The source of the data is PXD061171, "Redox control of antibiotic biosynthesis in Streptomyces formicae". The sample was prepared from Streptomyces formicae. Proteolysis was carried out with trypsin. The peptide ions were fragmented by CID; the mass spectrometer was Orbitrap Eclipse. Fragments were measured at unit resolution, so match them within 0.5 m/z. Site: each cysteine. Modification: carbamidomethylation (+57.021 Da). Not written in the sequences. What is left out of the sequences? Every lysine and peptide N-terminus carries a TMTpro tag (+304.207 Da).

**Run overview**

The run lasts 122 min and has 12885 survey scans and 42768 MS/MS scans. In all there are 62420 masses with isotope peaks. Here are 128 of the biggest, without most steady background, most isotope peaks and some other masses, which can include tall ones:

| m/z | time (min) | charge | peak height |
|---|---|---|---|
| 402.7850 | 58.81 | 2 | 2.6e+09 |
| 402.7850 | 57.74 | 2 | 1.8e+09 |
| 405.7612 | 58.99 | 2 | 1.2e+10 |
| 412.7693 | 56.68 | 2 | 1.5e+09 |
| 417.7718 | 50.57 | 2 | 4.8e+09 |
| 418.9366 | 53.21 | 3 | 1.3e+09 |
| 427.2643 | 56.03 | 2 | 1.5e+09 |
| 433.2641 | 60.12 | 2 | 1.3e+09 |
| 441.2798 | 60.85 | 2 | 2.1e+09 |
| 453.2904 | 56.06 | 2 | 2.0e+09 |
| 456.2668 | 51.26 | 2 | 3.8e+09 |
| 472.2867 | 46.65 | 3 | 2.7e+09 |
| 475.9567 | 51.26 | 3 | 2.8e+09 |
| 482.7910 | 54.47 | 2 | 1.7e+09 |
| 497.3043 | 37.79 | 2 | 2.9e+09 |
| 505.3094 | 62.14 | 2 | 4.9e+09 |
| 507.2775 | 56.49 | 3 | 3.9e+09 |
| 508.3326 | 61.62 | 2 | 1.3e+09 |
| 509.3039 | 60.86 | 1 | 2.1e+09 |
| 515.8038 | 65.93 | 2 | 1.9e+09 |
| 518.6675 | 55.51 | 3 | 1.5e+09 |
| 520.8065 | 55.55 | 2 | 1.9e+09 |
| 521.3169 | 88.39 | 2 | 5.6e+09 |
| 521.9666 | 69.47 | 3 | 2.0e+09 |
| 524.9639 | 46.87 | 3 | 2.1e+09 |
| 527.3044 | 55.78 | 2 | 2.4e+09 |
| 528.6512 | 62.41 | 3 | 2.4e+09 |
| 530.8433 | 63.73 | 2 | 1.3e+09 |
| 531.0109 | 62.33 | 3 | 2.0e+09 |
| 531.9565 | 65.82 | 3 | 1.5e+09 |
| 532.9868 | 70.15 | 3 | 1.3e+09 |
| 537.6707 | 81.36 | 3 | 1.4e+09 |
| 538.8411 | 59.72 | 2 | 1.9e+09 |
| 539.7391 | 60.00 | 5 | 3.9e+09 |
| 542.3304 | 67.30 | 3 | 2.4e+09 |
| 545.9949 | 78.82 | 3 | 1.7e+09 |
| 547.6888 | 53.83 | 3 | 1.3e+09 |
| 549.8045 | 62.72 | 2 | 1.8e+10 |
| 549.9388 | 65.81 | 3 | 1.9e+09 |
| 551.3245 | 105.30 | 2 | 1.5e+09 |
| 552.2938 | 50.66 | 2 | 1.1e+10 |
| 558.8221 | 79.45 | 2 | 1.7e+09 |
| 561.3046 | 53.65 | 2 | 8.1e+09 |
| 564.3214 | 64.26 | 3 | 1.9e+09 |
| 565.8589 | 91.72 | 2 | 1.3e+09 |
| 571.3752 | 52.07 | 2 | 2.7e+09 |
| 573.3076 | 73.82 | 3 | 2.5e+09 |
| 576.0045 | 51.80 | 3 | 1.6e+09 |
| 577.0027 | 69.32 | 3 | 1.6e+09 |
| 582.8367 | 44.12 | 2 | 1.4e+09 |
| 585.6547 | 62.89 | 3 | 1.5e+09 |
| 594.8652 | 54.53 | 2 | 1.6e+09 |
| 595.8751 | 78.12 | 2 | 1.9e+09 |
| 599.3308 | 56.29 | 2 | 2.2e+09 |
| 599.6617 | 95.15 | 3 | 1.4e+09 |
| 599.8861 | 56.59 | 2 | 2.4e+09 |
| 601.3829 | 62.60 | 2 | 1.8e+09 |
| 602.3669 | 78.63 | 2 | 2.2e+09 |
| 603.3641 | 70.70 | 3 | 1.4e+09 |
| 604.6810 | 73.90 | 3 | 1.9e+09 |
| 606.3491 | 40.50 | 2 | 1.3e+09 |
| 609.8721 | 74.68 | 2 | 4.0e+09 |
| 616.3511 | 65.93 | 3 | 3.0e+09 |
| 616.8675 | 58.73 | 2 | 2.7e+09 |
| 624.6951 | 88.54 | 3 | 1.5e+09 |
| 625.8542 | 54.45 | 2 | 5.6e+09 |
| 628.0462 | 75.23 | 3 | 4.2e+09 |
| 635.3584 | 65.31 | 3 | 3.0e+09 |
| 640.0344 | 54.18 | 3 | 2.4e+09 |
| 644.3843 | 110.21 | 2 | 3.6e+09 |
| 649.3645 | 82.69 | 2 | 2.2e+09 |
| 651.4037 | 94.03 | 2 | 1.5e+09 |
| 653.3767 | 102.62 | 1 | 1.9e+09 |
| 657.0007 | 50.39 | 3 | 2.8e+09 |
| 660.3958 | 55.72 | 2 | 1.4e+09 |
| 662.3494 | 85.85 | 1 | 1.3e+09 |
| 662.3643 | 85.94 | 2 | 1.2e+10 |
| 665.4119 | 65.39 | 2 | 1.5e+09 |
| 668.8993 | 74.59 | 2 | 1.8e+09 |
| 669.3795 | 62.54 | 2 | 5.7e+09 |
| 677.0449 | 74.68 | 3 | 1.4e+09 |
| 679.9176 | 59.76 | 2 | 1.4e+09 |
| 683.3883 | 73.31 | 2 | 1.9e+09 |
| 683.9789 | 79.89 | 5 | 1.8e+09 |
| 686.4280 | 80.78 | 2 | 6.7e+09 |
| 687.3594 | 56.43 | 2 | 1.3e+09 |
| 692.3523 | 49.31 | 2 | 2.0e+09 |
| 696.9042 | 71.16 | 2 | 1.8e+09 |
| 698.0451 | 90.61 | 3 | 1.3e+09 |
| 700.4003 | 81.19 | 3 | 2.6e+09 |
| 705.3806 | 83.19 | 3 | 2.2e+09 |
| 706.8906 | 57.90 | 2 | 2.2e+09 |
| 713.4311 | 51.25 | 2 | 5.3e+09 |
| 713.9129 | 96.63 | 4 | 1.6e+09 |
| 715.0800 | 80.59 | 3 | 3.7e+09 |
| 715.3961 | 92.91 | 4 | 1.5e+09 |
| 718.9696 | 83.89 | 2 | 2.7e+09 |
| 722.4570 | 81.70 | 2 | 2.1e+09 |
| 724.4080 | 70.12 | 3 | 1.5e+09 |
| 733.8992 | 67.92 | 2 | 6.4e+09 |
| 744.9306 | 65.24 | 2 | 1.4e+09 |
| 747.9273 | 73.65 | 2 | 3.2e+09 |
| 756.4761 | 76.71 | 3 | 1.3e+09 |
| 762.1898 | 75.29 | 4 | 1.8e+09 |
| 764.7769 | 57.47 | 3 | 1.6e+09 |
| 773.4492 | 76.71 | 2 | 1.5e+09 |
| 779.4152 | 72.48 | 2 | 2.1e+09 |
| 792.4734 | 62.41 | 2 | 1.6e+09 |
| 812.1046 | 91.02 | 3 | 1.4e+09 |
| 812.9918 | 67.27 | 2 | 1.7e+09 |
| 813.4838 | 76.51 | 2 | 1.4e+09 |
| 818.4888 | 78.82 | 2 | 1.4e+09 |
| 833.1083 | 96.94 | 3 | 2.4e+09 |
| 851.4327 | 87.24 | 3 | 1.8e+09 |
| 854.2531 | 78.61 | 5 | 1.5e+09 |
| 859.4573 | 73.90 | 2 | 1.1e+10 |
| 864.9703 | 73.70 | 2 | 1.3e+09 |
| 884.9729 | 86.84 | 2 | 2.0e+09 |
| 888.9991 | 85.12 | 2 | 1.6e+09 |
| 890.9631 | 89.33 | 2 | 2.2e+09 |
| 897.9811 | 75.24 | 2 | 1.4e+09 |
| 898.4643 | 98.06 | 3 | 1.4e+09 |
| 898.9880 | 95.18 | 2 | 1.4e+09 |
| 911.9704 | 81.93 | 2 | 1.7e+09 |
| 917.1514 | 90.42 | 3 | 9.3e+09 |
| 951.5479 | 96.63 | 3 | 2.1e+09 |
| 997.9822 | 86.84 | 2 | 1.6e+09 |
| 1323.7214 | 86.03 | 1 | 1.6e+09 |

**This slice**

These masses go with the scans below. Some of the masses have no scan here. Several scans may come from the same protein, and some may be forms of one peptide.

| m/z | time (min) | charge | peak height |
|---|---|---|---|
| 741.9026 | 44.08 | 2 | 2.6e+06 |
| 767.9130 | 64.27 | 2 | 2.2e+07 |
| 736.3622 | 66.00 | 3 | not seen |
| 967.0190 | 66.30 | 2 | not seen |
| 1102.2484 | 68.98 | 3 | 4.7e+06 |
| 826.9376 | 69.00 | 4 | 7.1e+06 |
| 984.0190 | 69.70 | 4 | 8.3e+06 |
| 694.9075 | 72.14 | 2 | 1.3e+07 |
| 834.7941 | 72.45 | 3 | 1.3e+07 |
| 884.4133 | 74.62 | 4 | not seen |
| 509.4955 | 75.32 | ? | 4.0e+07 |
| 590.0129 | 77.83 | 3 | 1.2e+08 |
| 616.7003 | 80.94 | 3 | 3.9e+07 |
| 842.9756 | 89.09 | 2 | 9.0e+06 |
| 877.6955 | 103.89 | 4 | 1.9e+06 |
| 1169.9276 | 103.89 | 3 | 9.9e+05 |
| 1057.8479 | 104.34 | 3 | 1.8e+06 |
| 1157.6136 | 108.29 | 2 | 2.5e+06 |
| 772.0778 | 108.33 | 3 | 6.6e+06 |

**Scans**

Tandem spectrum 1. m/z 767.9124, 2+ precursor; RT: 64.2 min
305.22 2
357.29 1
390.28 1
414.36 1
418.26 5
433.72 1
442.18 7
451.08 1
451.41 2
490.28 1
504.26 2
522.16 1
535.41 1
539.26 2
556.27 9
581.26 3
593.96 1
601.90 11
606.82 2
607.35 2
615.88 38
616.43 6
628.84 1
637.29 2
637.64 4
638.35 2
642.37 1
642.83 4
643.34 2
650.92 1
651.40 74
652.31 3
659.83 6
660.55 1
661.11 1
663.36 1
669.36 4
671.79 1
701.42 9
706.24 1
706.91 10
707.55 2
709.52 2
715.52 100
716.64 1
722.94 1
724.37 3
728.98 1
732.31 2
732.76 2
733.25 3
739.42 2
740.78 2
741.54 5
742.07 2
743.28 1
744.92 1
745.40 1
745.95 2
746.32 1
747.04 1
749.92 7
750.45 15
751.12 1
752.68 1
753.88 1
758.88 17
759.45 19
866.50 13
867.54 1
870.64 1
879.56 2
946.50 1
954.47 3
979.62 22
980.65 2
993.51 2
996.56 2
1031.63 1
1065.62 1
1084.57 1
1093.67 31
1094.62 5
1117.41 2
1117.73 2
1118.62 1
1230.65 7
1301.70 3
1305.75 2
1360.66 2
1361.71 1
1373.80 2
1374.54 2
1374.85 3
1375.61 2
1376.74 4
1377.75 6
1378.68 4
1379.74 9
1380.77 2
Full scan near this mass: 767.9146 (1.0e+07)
Assignments: 442.18 = y4, 556.27 = y5 +N, 669.36 = y6 +I, 954.47 = y9 +GEV, 418.26 = b1 +L, 581.26 = b2 +Y, 866.50 = b5 +GEV, 979.62 = b6 +I, 1093.67 = b7 +N, 1230.65 = b8 +H, 615.88 = b8^2, 1301.70 = b9 +A, 651.40 = b9^2, 715.52 = b10^2 +Q, 539.26 = y5-17, 879.56 = y8-18, 739.42 = a4, 750.45 = y7-18 or b4-17, 758.88 = parent-18^2, 867.54 = b5 13C, 980.65 = b6 13C, 1094.62 = b7 13C
Top hit: LYGEVINHAQS
Estimated confidence: 99%
Could also be: none

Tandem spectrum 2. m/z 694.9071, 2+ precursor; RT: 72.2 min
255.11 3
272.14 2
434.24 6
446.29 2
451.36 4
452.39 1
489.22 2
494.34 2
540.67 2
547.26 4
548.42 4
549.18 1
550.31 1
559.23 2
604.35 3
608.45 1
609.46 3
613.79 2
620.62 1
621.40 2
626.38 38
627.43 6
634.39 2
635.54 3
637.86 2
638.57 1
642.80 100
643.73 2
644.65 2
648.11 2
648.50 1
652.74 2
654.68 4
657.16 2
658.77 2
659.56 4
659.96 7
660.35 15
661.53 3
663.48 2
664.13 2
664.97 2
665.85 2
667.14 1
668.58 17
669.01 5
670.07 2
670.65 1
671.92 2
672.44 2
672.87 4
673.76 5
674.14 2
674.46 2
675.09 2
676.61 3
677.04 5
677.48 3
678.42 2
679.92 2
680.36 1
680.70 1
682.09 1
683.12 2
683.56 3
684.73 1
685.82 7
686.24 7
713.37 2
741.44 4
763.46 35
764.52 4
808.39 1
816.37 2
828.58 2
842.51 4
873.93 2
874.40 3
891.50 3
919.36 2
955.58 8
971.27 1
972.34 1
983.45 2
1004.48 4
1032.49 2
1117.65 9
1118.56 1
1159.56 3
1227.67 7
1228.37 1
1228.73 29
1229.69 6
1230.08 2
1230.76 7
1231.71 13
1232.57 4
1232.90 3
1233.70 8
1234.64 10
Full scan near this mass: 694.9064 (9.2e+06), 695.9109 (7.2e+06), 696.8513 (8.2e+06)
Assignments: 272.14 = y2 +PR, 626.38 = y5 +QLL, 741.44 = y6 +D, 842.51 = y7 +T, 955.58 = y8 +I, 434.24 = b1 +E, 547.26 = b2 +I, 763.46 = b4 +TD, 891.50 = b5 +Q, 1004.48 = b6 +L, 1117.65 = b7 +L, 255.11 = y2-17, 609.46 = y5-17, 874.40 = b5-17, 627.43 = y5 13C, 764.52 = b4 13C, 1118.56 = b7 13C
Top hit: EITDQLLPR
Estimated confidence: 99%
Could also be: none

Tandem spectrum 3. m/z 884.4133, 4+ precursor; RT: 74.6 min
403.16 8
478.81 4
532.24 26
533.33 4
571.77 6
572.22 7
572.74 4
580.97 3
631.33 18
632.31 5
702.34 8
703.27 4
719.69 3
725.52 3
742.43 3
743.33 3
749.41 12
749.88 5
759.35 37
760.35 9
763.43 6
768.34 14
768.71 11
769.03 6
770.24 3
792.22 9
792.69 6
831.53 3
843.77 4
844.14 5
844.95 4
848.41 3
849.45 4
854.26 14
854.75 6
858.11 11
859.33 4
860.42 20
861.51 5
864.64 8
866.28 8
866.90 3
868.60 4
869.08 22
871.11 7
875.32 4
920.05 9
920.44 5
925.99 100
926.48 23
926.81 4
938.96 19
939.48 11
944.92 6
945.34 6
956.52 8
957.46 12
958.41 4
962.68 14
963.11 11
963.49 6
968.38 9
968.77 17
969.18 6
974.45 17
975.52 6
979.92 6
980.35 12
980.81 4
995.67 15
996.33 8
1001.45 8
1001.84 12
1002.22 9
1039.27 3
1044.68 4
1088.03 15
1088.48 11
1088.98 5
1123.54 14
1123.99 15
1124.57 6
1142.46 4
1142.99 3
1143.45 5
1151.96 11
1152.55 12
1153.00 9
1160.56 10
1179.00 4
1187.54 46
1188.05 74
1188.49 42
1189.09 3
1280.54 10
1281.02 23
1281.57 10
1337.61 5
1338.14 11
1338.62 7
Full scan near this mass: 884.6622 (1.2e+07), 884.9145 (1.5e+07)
Assignments: none
Top hit: not identified

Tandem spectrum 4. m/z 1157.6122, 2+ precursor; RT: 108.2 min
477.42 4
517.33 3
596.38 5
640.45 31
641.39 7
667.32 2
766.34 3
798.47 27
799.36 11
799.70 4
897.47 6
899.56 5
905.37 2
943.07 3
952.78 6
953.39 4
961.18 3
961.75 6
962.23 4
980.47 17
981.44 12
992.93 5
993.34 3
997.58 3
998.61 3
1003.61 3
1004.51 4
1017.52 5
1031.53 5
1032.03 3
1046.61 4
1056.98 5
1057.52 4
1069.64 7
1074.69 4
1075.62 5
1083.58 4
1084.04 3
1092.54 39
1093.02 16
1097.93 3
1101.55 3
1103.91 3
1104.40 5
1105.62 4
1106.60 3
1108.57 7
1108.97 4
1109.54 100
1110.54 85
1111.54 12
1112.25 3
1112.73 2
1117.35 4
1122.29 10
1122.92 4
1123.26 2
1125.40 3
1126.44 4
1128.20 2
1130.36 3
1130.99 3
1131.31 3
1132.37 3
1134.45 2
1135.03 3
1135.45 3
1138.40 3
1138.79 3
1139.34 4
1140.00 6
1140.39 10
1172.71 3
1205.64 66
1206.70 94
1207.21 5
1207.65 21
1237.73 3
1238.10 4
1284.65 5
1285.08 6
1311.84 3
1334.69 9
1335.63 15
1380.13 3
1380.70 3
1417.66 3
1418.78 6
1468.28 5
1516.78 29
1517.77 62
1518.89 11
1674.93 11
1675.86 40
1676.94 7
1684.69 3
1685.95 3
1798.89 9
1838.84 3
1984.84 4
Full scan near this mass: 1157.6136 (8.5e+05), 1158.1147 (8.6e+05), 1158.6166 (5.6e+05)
Assignments: 517.33 = y4, 798.47 = y7 +PAL, 897.47 = y8 +V, 1108.57 = y10 +PN, 1205.64 = y11 +P, 1334.69 = y12 +E, 1674.93 = y15 +PGW, 477.42 = b2 +TA, 640.45 = b3 +Y, 980.47 = b6 +PGW, 1109.54 = b7 +E, 1206.70 = b8 +P, 1417.66 = b10 +PN, 1516.78 = b11 +V, 766.34 = a5, 641.39 = b3 13C, 799.36 = y7 13C, 981.44 = b6 13C, 1110.54 = b7 13C
Top hit: TAYPGWEPPNVPALWQAI
Estimated confidence: 99%
Could also be: none

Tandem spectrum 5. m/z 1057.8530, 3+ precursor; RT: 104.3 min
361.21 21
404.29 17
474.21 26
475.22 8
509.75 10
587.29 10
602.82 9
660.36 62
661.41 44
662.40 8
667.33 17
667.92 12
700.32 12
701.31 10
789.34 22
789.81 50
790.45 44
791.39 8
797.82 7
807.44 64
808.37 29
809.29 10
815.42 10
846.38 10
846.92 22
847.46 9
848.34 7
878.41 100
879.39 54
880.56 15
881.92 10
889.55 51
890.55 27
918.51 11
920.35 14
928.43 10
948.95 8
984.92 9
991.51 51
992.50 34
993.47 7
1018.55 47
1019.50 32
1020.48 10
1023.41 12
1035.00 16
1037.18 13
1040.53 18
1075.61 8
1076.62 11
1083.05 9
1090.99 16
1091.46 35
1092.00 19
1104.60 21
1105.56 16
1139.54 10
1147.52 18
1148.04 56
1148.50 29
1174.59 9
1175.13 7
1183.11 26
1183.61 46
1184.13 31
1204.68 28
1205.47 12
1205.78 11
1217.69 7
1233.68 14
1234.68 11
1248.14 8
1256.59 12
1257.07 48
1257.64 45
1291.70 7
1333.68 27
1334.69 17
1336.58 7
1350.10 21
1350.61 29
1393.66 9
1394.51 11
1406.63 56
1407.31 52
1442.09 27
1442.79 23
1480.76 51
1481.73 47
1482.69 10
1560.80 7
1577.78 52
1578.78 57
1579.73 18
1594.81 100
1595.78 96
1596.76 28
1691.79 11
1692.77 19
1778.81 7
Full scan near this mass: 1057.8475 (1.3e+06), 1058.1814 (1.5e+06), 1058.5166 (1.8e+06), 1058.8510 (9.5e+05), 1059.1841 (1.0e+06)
Assignments: 361.21 = y3 +ADR, 474.21 = y4 +L, 660.36 = y5 +W, 807.44 = y6 +M[Oxidation], 878.41 = y7 +A, 991.51 = y8 +L, 1104.60 = y9 +L, 1233.68 = y10 +E, 1393.66 = y11 +C, 1577.78 = y13 +PS, 789.81 = y13^2, 920.35 = y15^2 +FN, 984.92 = y16^2 +E, 404.29 = b1 +V, 790.45 = b5, 889.55 = b6 +V, 1018.55 = b7 +E, 1075.61 = b8 +G, 1204.68 = b9 +E, 1333.68 = b10 +E, 1594.81 = b12 +FN, 797.82 = b12^2, 1778.81 = b14 +PS, 1091.46 = b17^2 +CEL, 1148.04 = b18^2 +L, 1257.07 = b20^2 +AM[Oxidation], 1350.10 = b21^2 +W, 1406.63 = b22^2 +L, 1560.80 = y13-17, 846.38 = y14^2 or b13^2, 1480.76 = b11 or y12, 1691.79 = y14 or b13, 475.22 = y4 13C, 791.39 = b5 13C, 808.37 = y6 13C, 879.39 = y7 13C, 890.55 = b6 13C, 992.50 = y8 13C, 1019.50 = b7 13C, 1105.56 = y9 13C, 1234.68 = y10 13C, 1334.69 = b10 13C, 1578.78 = y13 13C, 1595.78 = b12 13C
Top hit: VTGVEVEGEEFNPSCELLAM[Oxidation]WLADR
Estimated confidence: 90%
Could also be: none

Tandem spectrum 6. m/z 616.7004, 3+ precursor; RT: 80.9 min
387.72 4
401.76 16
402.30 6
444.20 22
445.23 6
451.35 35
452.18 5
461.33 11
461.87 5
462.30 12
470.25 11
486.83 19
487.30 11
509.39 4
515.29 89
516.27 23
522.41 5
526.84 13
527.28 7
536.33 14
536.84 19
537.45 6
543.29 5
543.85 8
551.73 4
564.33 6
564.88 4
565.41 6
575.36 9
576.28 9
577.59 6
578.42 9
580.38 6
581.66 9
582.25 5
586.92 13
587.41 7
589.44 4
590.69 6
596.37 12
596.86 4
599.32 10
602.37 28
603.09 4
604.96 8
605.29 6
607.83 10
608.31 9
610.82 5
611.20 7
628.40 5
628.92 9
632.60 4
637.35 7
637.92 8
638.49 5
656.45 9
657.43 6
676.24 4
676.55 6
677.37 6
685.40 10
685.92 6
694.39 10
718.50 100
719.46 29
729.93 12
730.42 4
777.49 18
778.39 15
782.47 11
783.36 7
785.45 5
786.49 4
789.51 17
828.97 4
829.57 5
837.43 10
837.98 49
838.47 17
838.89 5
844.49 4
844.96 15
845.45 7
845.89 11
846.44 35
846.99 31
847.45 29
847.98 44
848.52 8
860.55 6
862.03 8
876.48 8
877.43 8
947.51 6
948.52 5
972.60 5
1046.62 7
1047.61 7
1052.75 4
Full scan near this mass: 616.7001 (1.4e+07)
Assignments: 462.30 = y4, 575.36 = y5 +L, 777.49 = y7 +TT, 876.48 = y8 +V, 947.51 = y9 +A, 1046.62 = y10 +V, 461.33 = b1 +R, 401.76 = b4^2 +IVE, 451.35 = b5^2 +V, 972.60 = b6 +A, 486.83 = b6^2, 536.33 = b7^2 +V, 586.92 = b8^2 +T, 837.98 = b13^2, 444.20 = y4-18, 656.45 = b3-17, 694.39 = y13^2 or b10^2, 948.52 = y9 13C
Top hit: RIVEVAVTTLATDR
Estimated confidence: 99%
Could also be: none

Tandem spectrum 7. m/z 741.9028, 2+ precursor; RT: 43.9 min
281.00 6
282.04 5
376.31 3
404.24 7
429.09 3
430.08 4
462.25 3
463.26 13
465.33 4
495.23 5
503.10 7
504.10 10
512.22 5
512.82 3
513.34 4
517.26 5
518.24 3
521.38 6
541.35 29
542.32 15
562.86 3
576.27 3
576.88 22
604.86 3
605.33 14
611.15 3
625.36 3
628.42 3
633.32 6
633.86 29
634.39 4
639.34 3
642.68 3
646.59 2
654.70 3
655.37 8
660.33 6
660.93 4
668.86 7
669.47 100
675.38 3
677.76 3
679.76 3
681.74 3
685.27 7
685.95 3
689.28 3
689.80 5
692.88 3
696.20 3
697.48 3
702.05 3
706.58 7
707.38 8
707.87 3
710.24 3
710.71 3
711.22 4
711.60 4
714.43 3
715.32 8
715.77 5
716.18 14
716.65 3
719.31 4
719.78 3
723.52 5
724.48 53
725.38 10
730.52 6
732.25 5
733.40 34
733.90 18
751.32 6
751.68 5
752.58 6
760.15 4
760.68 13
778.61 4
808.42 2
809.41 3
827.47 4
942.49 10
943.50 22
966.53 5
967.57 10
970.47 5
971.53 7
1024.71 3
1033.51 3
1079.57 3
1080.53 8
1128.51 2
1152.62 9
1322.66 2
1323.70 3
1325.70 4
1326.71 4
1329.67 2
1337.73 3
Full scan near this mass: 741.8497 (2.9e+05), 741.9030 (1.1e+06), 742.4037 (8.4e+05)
Assignments: 517.26 = y6, 675.38 = y8 +SA, 732.25 = y9 +G, 942.49 = y11 +PI, 1079.57 = y12 +H, 404.24 = b1 +V, 541.35 = b2 +H, 808.42 = b5 +PIG, 966.53 = b7 +SA, 715.32 = y9-17, 827.47 = y10-18, 376.31 = a1, 723.52 = a4
Top hit: VHPIGSAGQGGAQ
Estimated confidence: 98%
Could also be: none

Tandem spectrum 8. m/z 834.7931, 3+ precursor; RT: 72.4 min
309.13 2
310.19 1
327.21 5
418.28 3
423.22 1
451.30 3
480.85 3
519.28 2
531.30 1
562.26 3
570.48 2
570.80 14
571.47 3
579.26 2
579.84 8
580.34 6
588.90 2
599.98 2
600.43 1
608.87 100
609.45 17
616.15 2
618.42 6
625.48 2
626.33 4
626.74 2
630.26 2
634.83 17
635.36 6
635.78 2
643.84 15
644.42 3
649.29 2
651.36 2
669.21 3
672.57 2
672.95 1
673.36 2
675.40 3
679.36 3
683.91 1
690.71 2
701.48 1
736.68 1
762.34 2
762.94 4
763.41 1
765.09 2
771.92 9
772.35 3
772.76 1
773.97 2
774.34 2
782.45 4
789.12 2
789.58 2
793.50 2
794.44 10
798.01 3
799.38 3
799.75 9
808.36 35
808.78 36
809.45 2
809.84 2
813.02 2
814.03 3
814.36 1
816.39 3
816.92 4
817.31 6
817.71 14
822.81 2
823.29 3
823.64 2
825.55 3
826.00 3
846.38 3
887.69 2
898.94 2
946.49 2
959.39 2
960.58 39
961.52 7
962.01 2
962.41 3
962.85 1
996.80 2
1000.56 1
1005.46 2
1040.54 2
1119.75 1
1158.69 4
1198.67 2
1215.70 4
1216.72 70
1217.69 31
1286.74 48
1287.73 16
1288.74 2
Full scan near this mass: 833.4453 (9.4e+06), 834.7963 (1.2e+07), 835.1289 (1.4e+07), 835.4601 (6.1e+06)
Assignments: 451.30 = y1 +K, 580.34 = y2 +E, 679.36 = y3 +V, 794.44 = y4 +D, 1216.72 = y8, 608.87 = y8^2, 771.92 = y11^2 +PTQ, 418.28 = b1 +L, 618.42 = b3 +TV, 675.40 = b4 +G, 960.58 = b8, 1158.69 = b10 +PT, 579.84 = b10^2, 1286.74 = b11 +Q, 643.84 = b11^2, 570.80 = b10-18^2, 634.83 = b11-18^2, 961.52 = b8 13C, 1217.69 = y8 13C, 1287.73 = b11 13C
Top hit: LTVGGGGNPTQPPDIDVEK
Estimated confidence: 99%
Could also be: none

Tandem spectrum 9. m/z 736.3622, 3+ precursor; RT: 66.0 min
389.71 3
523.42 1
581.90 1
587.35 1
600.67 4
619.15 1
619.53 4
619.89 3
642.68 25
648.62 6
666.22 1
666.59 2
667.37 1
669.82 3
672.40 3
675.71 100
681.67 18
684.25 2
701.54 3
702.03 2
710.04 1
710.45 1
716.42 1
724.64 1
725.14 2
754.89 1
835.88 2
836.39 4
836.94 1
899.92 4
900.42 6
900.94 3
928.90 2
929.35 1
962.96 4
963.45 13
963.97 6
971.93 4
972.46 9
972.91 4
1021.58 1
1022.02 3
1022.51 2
Assignments: 389.71 = b4^2, 899.92 = b13^2, 972.46 = b15^2 +GS, 962.96 = b15-18^2
Top hit: DTTRPGLQCSSYQGSVF
Estimated confidence: 90%
Could also be: none

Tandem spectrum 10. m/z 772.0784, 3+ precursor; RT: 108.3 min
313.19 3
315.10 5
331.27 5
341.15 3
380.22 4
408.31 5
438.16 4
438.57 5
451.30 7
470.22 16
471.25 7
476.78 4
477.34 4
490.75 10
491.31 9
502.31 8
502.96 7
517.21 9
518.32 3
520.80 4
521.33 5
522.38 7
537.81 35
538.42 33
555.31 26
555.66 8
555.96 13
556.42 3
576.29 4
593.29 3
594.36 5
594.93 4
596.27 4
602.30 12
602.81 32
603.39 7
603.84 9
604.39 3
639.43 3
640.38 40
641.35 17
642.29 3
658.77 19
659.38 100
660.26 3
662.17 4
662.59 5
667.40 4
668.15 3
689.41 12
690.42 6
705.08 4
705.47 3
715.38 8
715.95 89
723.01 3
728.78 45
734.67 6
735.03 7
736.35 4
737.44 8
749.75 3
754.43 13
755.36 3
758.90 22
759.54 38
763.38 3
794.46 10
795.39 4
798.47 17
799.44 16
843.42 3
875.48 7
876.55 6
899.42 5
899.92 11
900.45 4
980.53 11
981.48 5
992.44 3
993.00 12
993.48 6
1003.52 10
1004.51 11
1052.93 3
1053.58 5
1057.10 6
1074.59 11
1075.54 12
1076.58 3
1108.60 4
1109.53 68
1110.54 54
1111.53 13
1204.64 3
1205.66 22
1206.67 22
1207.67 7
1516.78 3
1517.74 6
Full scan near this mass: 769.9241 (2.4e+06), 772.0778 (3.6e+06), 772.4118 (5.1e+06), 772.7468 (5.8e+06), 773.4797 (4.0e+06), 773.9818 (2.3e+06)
Same neutral mass as scan 4, at another charge and at about the same time. Recurring here: scan 4's b3, b6, b7, b11, y4, y7, y10 and y11.
Assignments: 331.27 = y3 +QAI, 517.21 = y4 +W, 798.47 = y7 +PAL, 1108.60 = y10 +PNV, 1205.66 = y11 +P, 477.34 = b2 +TA, 640.38 = b3 +Y, 737.44 = b4 +P, 794.46 = b5 +G, 980.53 = b6 +W, 490.75 = b6^2, 1109.53 = b7 +E, 555.31 = b7^2, 1516.78 = b11, 758.90 = b11^2, 899.92 = b14^2 +PAL, 993.00 = b15^2 +W, 313.19 = y3-18, 518.32 = y4 13C, 641.35 = b3 13C, 795.39 = b5 13C, 981.48 = b6 13C, 1110.54 = b7 13C
Top hit: TAYPGWEPPNVPALWQAI
Estimated confidence: 90%
Could also be: none

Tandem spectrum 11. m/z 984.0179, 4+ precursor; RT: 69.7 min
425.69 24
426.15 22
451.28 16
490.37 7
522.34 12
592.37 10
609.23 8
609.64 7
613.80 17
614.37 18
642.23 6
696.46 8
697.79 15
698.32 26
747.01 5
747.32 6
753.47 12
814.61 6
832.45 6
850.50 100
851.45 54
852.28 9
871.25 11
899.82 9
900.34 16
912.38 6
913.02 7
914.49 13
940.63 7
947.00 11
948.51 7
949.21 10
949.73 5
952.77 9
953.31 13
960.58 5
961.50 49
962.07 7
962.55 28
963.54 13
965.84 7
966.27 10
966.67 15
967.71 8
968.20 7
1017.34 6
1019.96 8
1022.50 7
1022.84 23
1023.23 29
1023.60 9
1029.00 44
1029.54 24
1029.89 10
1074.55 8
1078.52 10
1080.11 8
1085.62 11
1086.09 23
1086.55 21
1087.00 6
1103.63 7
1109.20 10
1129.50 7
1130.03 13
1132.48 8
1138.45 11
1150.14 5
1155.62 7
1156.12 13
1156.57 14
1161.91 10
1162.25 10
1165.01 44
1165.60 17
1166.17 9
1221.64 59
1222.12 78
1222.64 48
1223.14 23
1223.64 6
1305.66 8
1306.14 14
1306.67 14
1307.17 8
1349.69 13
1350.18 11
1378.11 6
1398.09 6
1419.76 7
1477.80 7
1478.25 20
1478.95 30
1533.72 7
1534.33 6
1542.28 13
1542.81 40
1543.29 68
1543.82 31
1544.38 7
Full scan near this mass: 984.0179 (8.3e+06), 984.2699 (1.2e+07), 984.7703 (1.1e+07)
Assignments: 451.28 = y1 +K, 522.34 = y2 +A, 609.23 = y3 +S, 696.46 = y4 +S, 753.47 = y5 +G, 850.50 = y6 +P, 490.37 = y7^2 +E, 1078.52 = y8 +V, 592.37 = b3 +TSV, 613.80 = b6^2 +SDK, 1029.00 = b14^2, 1165.01 = b17^2 +LSA, 1349.69 = b21^2, 1478.25 = b24^2 +GTV, 1542.28 = b25^2 +E, 832.45 = y6-18, 961.50 = y7-18, 1155.62 = b17-18^2, 697.79 = y12^2 or b8^2, 1085.62 = b15^2 or y27^3, 1221.64 = y22^2 or b18^2, 1306.14 = y24^2 or b20^2, 1306.67 = y11-17 or b7-17, 851.45 = y6 13C
Top hit: TSVSDKPAPTDDFSLSANPASGTVEPGSSAK
Estimated confidence: 98%
Could also be: none

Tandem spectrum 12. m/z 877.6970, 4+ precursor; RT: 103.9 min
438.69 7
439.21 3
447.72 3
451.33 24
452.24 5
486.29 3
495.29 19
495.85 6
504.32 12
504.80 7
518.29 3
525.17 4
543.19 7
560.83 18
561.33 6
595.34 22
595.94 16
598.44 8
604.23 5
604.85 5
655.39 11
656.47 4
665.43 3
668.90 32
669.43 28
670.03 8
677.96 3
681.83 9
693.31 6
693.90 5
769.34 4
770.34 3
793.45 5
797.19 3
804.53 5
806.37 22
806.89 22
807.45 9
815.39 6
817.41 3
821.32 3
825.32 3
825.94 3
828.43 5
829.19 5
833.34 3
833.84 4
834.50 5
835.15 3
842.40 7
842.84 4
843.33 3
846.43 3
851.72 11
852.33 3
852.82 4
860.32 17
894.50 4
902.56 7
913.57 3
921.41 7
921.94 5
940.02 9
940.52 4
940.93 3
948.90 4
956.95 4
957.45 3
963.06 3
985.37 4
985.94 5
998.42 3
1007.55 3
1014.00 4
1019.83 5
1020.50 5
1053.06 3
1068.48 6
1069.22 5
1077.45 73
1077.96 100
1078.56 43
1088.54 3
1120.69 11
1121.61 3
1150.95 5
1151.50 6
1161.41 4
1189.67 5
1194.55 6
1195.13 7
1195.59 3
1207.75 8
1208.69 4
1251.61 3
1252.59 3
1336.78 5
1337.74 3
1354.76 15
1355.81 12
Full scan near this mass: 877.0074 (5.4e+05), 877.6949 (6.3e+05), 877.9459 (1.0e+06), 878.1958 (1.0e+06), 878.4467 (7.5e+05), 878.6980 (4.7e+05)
Assignments: 451.33 = y1 +K, 598.44 = y2 +F, 655.39 = y3 +G, 815.39 = y4 +C, 902.56 = y5 +S, 806.37 = y12^2, 921.41 = y14^2 +TE, 956.95 = y15^2 +A, 1077.96 = y18^2 +PSG, 518.29 = b2 +NV, 665.43 = b3 +F, 793.45 = b4 +Q, 894.50 = b5 +T, 1007.55 = b6 +L, 504.32 = b6^2, 1120.69 = b7 +L, 560.83 = b7^2, 1207.75 = b8 +S, 1354.76 = b9 +F, 1189.67 = b8-18, 1336.78 = b9-18, 940.02 = b15-18^2, 452.24 = y1 13C, 656.47 = y3 13C, 1121.61 = b7 13C, 1208.69 = b8 13C, 1355.81 = b9 13C
Top hit: NVFQTLLSFPSGATEPEPDAAESCGFK
Estimated confidence: 99%
Could also be: none

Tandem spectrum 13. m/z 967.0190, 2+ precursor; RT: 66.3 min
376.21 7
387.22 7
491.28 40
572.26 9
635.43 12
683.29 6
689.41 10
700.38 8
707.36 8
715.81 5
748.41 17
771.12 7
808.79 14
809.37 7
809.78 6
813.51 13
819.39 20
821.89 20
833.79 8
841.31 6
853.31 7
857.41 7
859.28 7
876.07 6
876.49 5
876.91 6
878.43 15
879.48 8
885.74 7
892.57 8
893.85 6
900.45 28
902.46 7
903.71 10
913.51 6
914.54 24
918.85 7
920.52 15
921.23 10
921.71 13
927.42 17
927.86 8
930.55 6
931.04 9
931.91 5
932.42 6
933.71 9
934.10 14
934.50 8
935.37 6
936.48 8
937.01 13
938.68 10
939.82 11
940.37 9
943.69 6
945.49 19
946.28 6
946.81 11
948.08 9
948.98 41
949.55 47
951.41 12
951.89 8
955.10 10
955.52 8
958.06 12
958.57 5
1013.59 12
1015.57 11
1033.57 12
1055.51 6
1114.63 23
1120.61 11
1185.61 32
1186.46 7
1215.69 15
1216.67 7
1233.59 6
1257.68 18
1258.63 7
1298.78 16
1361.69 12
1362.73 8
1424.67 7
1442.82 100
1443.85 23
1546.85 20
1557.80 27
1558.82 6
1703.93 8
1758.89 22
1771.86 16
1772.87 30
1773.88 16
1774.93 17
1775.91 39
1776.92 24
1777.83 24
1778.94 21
Assignments: 387.22 = y3 +PDR, 572.26 = y5 +GQ, 700.38 = y6 +Q, 813.51 = y7 +I, 900.45 = y8 +S, 1013.59 = y9 +L, 1114.63 = y10 +T, 1185.61 = y11 +A, 1298.78 = y12 +L, 1442.82 = y14 +GS, 1557.80 = y15 +D, 376.21 = b1 +A, 491.28 = b2 +D, 635.43 = b4 +GS, 748.41 = b5 +L, 819.39 = b6 +A, 920.52 = b7 +T, 1033.57 = b8 +L, 1120.61 = b9 +S, 1233.59 = b10 +I, 1361.69 = b11 +Q, 1546.85 = b13 +GQ, 1758.89 = b15 +PD, 683.29 = y6-17, 1424.67 = y14-18, 902.46 = b7-18, 1015.57 = b8-18, 1215.69 = b10-18, 892.57 = a7, 958.06 = parent-18^2, 1186.46 = y11 13C, 1216.67 = b10-18 13C, 1362.73 = b11 13C, 1443.85 = y14 13C, 1558.82 = y15 13C
Top hit: ADGSLATLSIQGQPDR
Estimated confidence: 99%
Could also be: none

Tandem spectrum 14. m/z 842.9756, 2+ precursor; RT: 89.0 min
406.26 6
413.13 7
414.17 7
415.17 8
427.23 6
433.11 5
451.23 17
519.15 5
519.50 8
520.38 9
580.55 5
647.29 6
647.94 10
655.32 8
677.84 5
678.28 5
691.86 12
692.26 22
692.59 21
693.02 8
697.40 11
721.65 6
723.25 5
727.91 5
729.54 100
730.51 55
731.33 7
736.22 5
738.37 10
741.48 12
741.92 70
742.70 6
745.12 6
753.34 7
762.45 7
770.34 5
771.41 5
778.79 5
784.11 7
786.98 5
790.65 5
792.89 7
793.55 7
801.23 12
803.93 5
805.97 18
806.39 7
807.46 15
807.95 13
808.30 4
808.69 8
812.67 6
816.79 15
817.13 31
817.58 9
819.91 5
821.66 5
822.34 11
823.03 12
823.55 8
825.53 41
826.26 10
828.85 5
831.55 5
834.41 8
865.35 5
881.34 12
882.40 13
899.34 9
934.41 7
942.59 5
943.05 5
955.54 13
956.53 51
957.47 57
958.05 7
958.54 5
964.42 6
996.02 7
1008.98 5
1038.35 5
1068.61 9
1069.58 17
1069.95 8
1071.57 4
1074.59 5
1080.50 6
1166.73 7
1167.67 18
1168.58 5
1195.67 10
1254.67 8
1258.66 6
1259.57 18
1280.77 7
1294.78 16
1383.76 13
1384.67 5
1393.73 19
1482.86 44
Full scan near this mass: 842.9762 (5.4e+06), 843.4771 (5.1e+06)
Assignments: 956.53 = y9, 1069.58 = y10 +I, 1166.73 = y11 +P, 406.26 = b1 +T, 519.50 = b2 +L, 729.54 = b4 +PI, 955.54 = b6 +PE, 1068.61 = b7 +L
Top hit: TLPIPELGQEVQG
Estimated confidence: 99%
Could also be: none

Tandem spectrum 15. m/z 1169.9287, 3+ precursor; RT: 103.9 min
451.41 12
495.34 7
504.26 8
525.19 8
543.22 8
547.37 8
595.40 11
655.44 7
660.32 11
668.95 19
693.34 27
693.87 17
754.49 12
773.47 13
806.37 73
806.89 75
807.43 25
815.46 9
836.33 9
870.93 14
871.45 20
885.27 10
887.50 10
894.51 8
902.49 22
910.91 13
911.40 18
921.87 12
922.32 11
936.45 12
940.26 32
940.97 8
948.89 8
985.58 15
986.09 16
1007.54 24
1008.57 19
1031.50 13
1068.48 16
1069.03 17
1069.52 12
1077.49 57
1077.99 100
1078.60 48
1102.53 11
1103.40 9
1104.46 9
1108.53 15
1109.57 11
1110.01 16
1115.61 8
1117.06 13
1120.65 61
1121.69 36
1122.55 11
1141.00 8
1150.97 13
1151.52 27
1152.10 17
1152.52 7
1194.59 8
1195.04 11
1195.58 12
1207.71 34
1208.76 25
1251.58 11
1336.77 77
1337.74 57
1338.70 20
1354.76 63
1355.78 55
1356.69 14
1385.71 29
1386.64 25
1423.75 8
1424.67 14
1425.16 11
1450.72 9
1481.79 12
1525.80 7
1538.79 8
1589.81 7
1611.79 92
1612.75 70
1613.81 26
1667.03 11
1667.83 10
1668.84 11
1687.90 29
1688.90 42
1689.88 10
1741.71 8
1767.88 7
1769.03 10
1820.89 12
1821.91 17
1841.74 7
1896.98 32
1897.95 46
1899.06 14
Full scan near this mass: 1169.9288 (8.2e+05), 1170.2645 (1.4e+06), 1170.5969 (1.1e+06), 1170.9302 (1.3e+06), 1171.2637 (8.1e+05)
Same neutral mass as scan 12, in a different charge state and at about the same time. Recurring here: that scan's b8, b9, y1, y3, y4, y5, y12^2 and y18^2.
Assignments: 451.41 = y1 +K, 655.44 = y3 +GF, 815.46 = y4 +C, 902.49 = y5 +S, 1031.50 = y6 +E, 1102.53 = y7 +A, 1385.71 = y10 +PDA, 693.34 = y10^2, 1611.79 = y12 +PE, 806.37 = y12^2, 870.93 = y13^2 +E, 1841.74 = y14 +T, 985.58 = y16^2 +GA, 1077.99 = y18^2 +PS, 1151.52 = y19^2 +F, 1251.58 = y21^2 +LS, 894.51 = b5, 1007.54 = b6 +L, 504.26 = b6^2, 1120.65 = b7 +L, 1207.71 = b8 +S, 1354.76 = b9 +F, 1538.79 = b11 +PS, 1667.03 = b13 +GA, 1767.88 = b14 +T, 1896.98 = b15 +E, 1336.77 = b9-18, 940.26 = b15-18^2, 1008.57 = b6 13C, 1103.40 = y7 13C, 1121.69 = b7 13C, 1208.76 = b8 13C, 1337.74 = b9-18 13C, 1355.78 = b9 13C, 1386.64 = y10 13C, 1612.75 = y12 13C, 1667.83 = b13 13C, 1897.95 = b15 13C
Top hit: NVFQTLLSFPSGATEPEPDAAESCGFK
Estimated confidence: 99%
Could also be: none

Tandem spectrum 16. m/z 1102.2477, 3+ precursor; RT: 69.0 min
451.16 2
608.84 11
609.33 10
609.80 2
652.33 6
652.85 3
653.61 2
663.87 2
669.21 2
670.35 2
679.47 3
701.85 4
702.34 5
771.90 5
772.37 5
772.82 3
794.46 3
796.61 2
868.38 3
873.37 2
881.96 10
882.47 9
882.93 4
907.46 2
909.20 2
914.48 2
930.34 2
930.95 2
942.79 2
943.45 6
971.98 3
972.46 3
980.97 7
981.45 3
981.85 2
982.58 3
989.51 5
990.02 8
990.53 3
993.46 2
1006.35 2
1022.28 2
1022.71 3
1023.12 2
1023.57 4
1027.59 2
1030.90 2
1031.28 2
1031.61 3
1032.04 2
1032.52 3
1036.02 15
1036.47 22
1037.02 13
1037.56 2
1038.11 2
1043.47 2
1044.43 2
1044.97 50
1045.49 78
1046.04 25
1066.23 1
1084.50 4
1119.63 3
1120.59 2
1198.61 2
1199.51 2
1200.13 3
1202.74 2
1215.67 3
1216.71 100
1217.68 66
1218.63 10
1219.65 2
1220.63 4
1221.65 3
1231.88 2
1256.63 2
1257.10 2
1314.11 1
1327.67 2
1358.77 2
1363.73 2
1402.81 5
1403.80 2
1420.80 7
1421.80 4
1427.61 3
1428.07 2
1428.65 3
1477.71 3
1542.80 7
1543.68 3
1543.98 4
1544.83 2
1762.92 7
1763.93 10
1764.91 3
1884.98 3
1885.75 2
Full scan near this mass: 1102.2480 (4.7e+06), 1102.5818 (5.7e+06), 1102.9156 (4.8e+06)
Relative to scan 8, the neutral mass is about 802.36 Da heavier. Shared peaks include that scan's y3, y4, y8, y8^2 and y11^2. Shifted by that mass, divided by the ion's charge: that scan's b1 to 1220.63 (b8 here), b3 to 1420.80 (b10 here), b4 to 1477.71 (b11 here), b8 to 1762.92 (b15 here), b10^2 to 980.97 (b17^2 here).
Assignments: 679.47 = y3 +VEK, 794.46 = y4 +D, 907.46 = y5 +I, 1022.71 = y6 +D, 1119.63 = y7 +P, 1216.71 = y8 +P, 608.84 = y8^2, 1542.80 = y11 +PTQ, 771.90 = y11^2, 1884.98 = y16, 1006.35 = b6, 1220.63 = b8 +TL, 1420.80 = b10 +TV, 1477.71 = b11 +G, 1762.92 = b15, 881.96 = b15^2, 980.97 = b17^2 +PT, 1045.49 = b18^2 +Q, 989.51 = b6-17, 1402.81 = b10-18, 1036.02 = b18-18^2, 1120.59 = y7 13C, 1217.68 = y8 13C, 1221.65 = b8 13C, 1421.80 = b10 13C, 1543.68 = y11 13C, 1763.93 = b15 13C
Top hit: THTAQYTLTVGGGGNPTQPPDIDVEK
Estimated confidence: 99%
Could also be: none

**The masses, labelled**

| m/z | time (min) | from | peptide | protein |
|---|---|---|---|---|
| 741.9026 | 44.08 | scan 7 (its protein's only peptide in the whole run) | VHPIGSAGQGGAQ | Glycine-rich secreted protein (A0A291Q8K1) (rests on one peptide) |
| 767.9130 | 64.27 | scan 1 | LYGEVINHAQS | OpcA, an allosteric effector of glucose-6-phosphate dehydrogenase, actinobacterial (A0A291Q515) |
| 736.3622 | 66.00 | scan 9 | DTTRPGLQCSSYQGSVF | Bifunctional protein (A0A291Q3Z8) |
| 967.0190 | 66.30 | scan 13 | ADGSLATLSIQGQPDR | OpcA, an allosteric effector of glucose-6-phosphate dehydrogenase, actinobacterial (A0A291Q515) |
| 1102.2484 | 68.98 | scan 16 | THTAQYTLTVGGGGNPTQPPDIDVEK | Bifunctional protein (A0A291Q3Z8) |
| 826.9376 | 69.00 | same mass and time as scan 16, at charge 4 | THTAQYTLTVGGGGNPTQPPDIDVEK | Bifunctional protein (A0A291Q3Z8) |
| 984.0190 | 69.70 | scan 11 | TSVSDKPAPTDDFSLSANPASGTVEPGSSAK | Bifunctional protein (A0A291Q3Z8) |
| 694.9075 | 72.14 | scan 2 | EITDQLLPR | Putative solute binding transport lipoprotein (A0A291Q3M4) |
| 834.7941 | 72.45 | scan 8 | LTVGGGGNPTQPPDIDVEK | Bifunctional protein (A0A291Q3Z8) |
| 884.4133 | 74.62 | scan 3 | no label | - |
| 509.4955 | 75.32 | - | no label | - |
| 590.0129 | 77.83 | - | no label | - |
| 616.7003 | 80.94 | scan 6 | RIVEVAVTTLATDR | ATPase dynein-related AAA domain-containing protein (A0A291QE66) |
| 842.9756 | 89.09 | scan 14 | TLPIPELGQEVQG | ATPase dynein-related AAA domain-containing protein (A0A291QE66) |
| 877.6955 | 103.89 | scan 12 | NVFQTLLSFPSGATEPEPDAAESCGFK | Putative solute binding transport lipoprotein (A0A291Q3M4) |
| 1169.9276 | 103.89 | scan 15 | NVFQTLLSFPSGATEPEPDAAESCGFK | Putative solute binding transport lipoprotein (A0A291Q3M4) |
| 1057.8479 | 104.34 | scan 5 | VTGVEVEGEEFNPSCELLAM[Oxidation]WLADR | OpcA, an allosteric effector of glucose-6-phosphate dehydrogenase, actinobacterial (A0A291Q515) |
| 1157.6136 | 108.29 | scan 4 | TAYPGWEPPNVPALWQAI | Bifunctional protein (A0A291Q3Z8) |
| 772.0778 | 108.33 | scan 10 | TAYPGWEPPNVPALWQAI | Bifunctional protein (A0A291Q3Z8) |

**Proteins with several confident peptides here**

- Scans 1, 5 and 13: 3 peptides of OpcA, an allosteric effector of glucose-6-phosphate dehydrogenase, actinobacterial (KY5_1862, A0A291Q515). These scans cover residues 101-111, 198-222 and 254-269 of its 344 residues.
- Scans 2, 12 and 15: 2 peptides of Putative solute binding transport lipoprotein (KY5_1078c, A0A291Q3M4). These scans cover residues 69-95 and 462-470 of its 537 residues.
- Scans 4, 8, 9, 10, 11 and 16: 5 peptides of Bifunctional protein (KY5_1314c, A0A291Q3Z8). These scans cover residues 229-245, 612-637, 906-936 and 1046-1063 of its 1063 residues.
- Scans 6 and 14: 2 peptides of ATPase dynein-related AAA domain-containing protein (KY5_4894, A0A291QE66). These scans cover residues 95-108 and 208-220 of its 392 residues.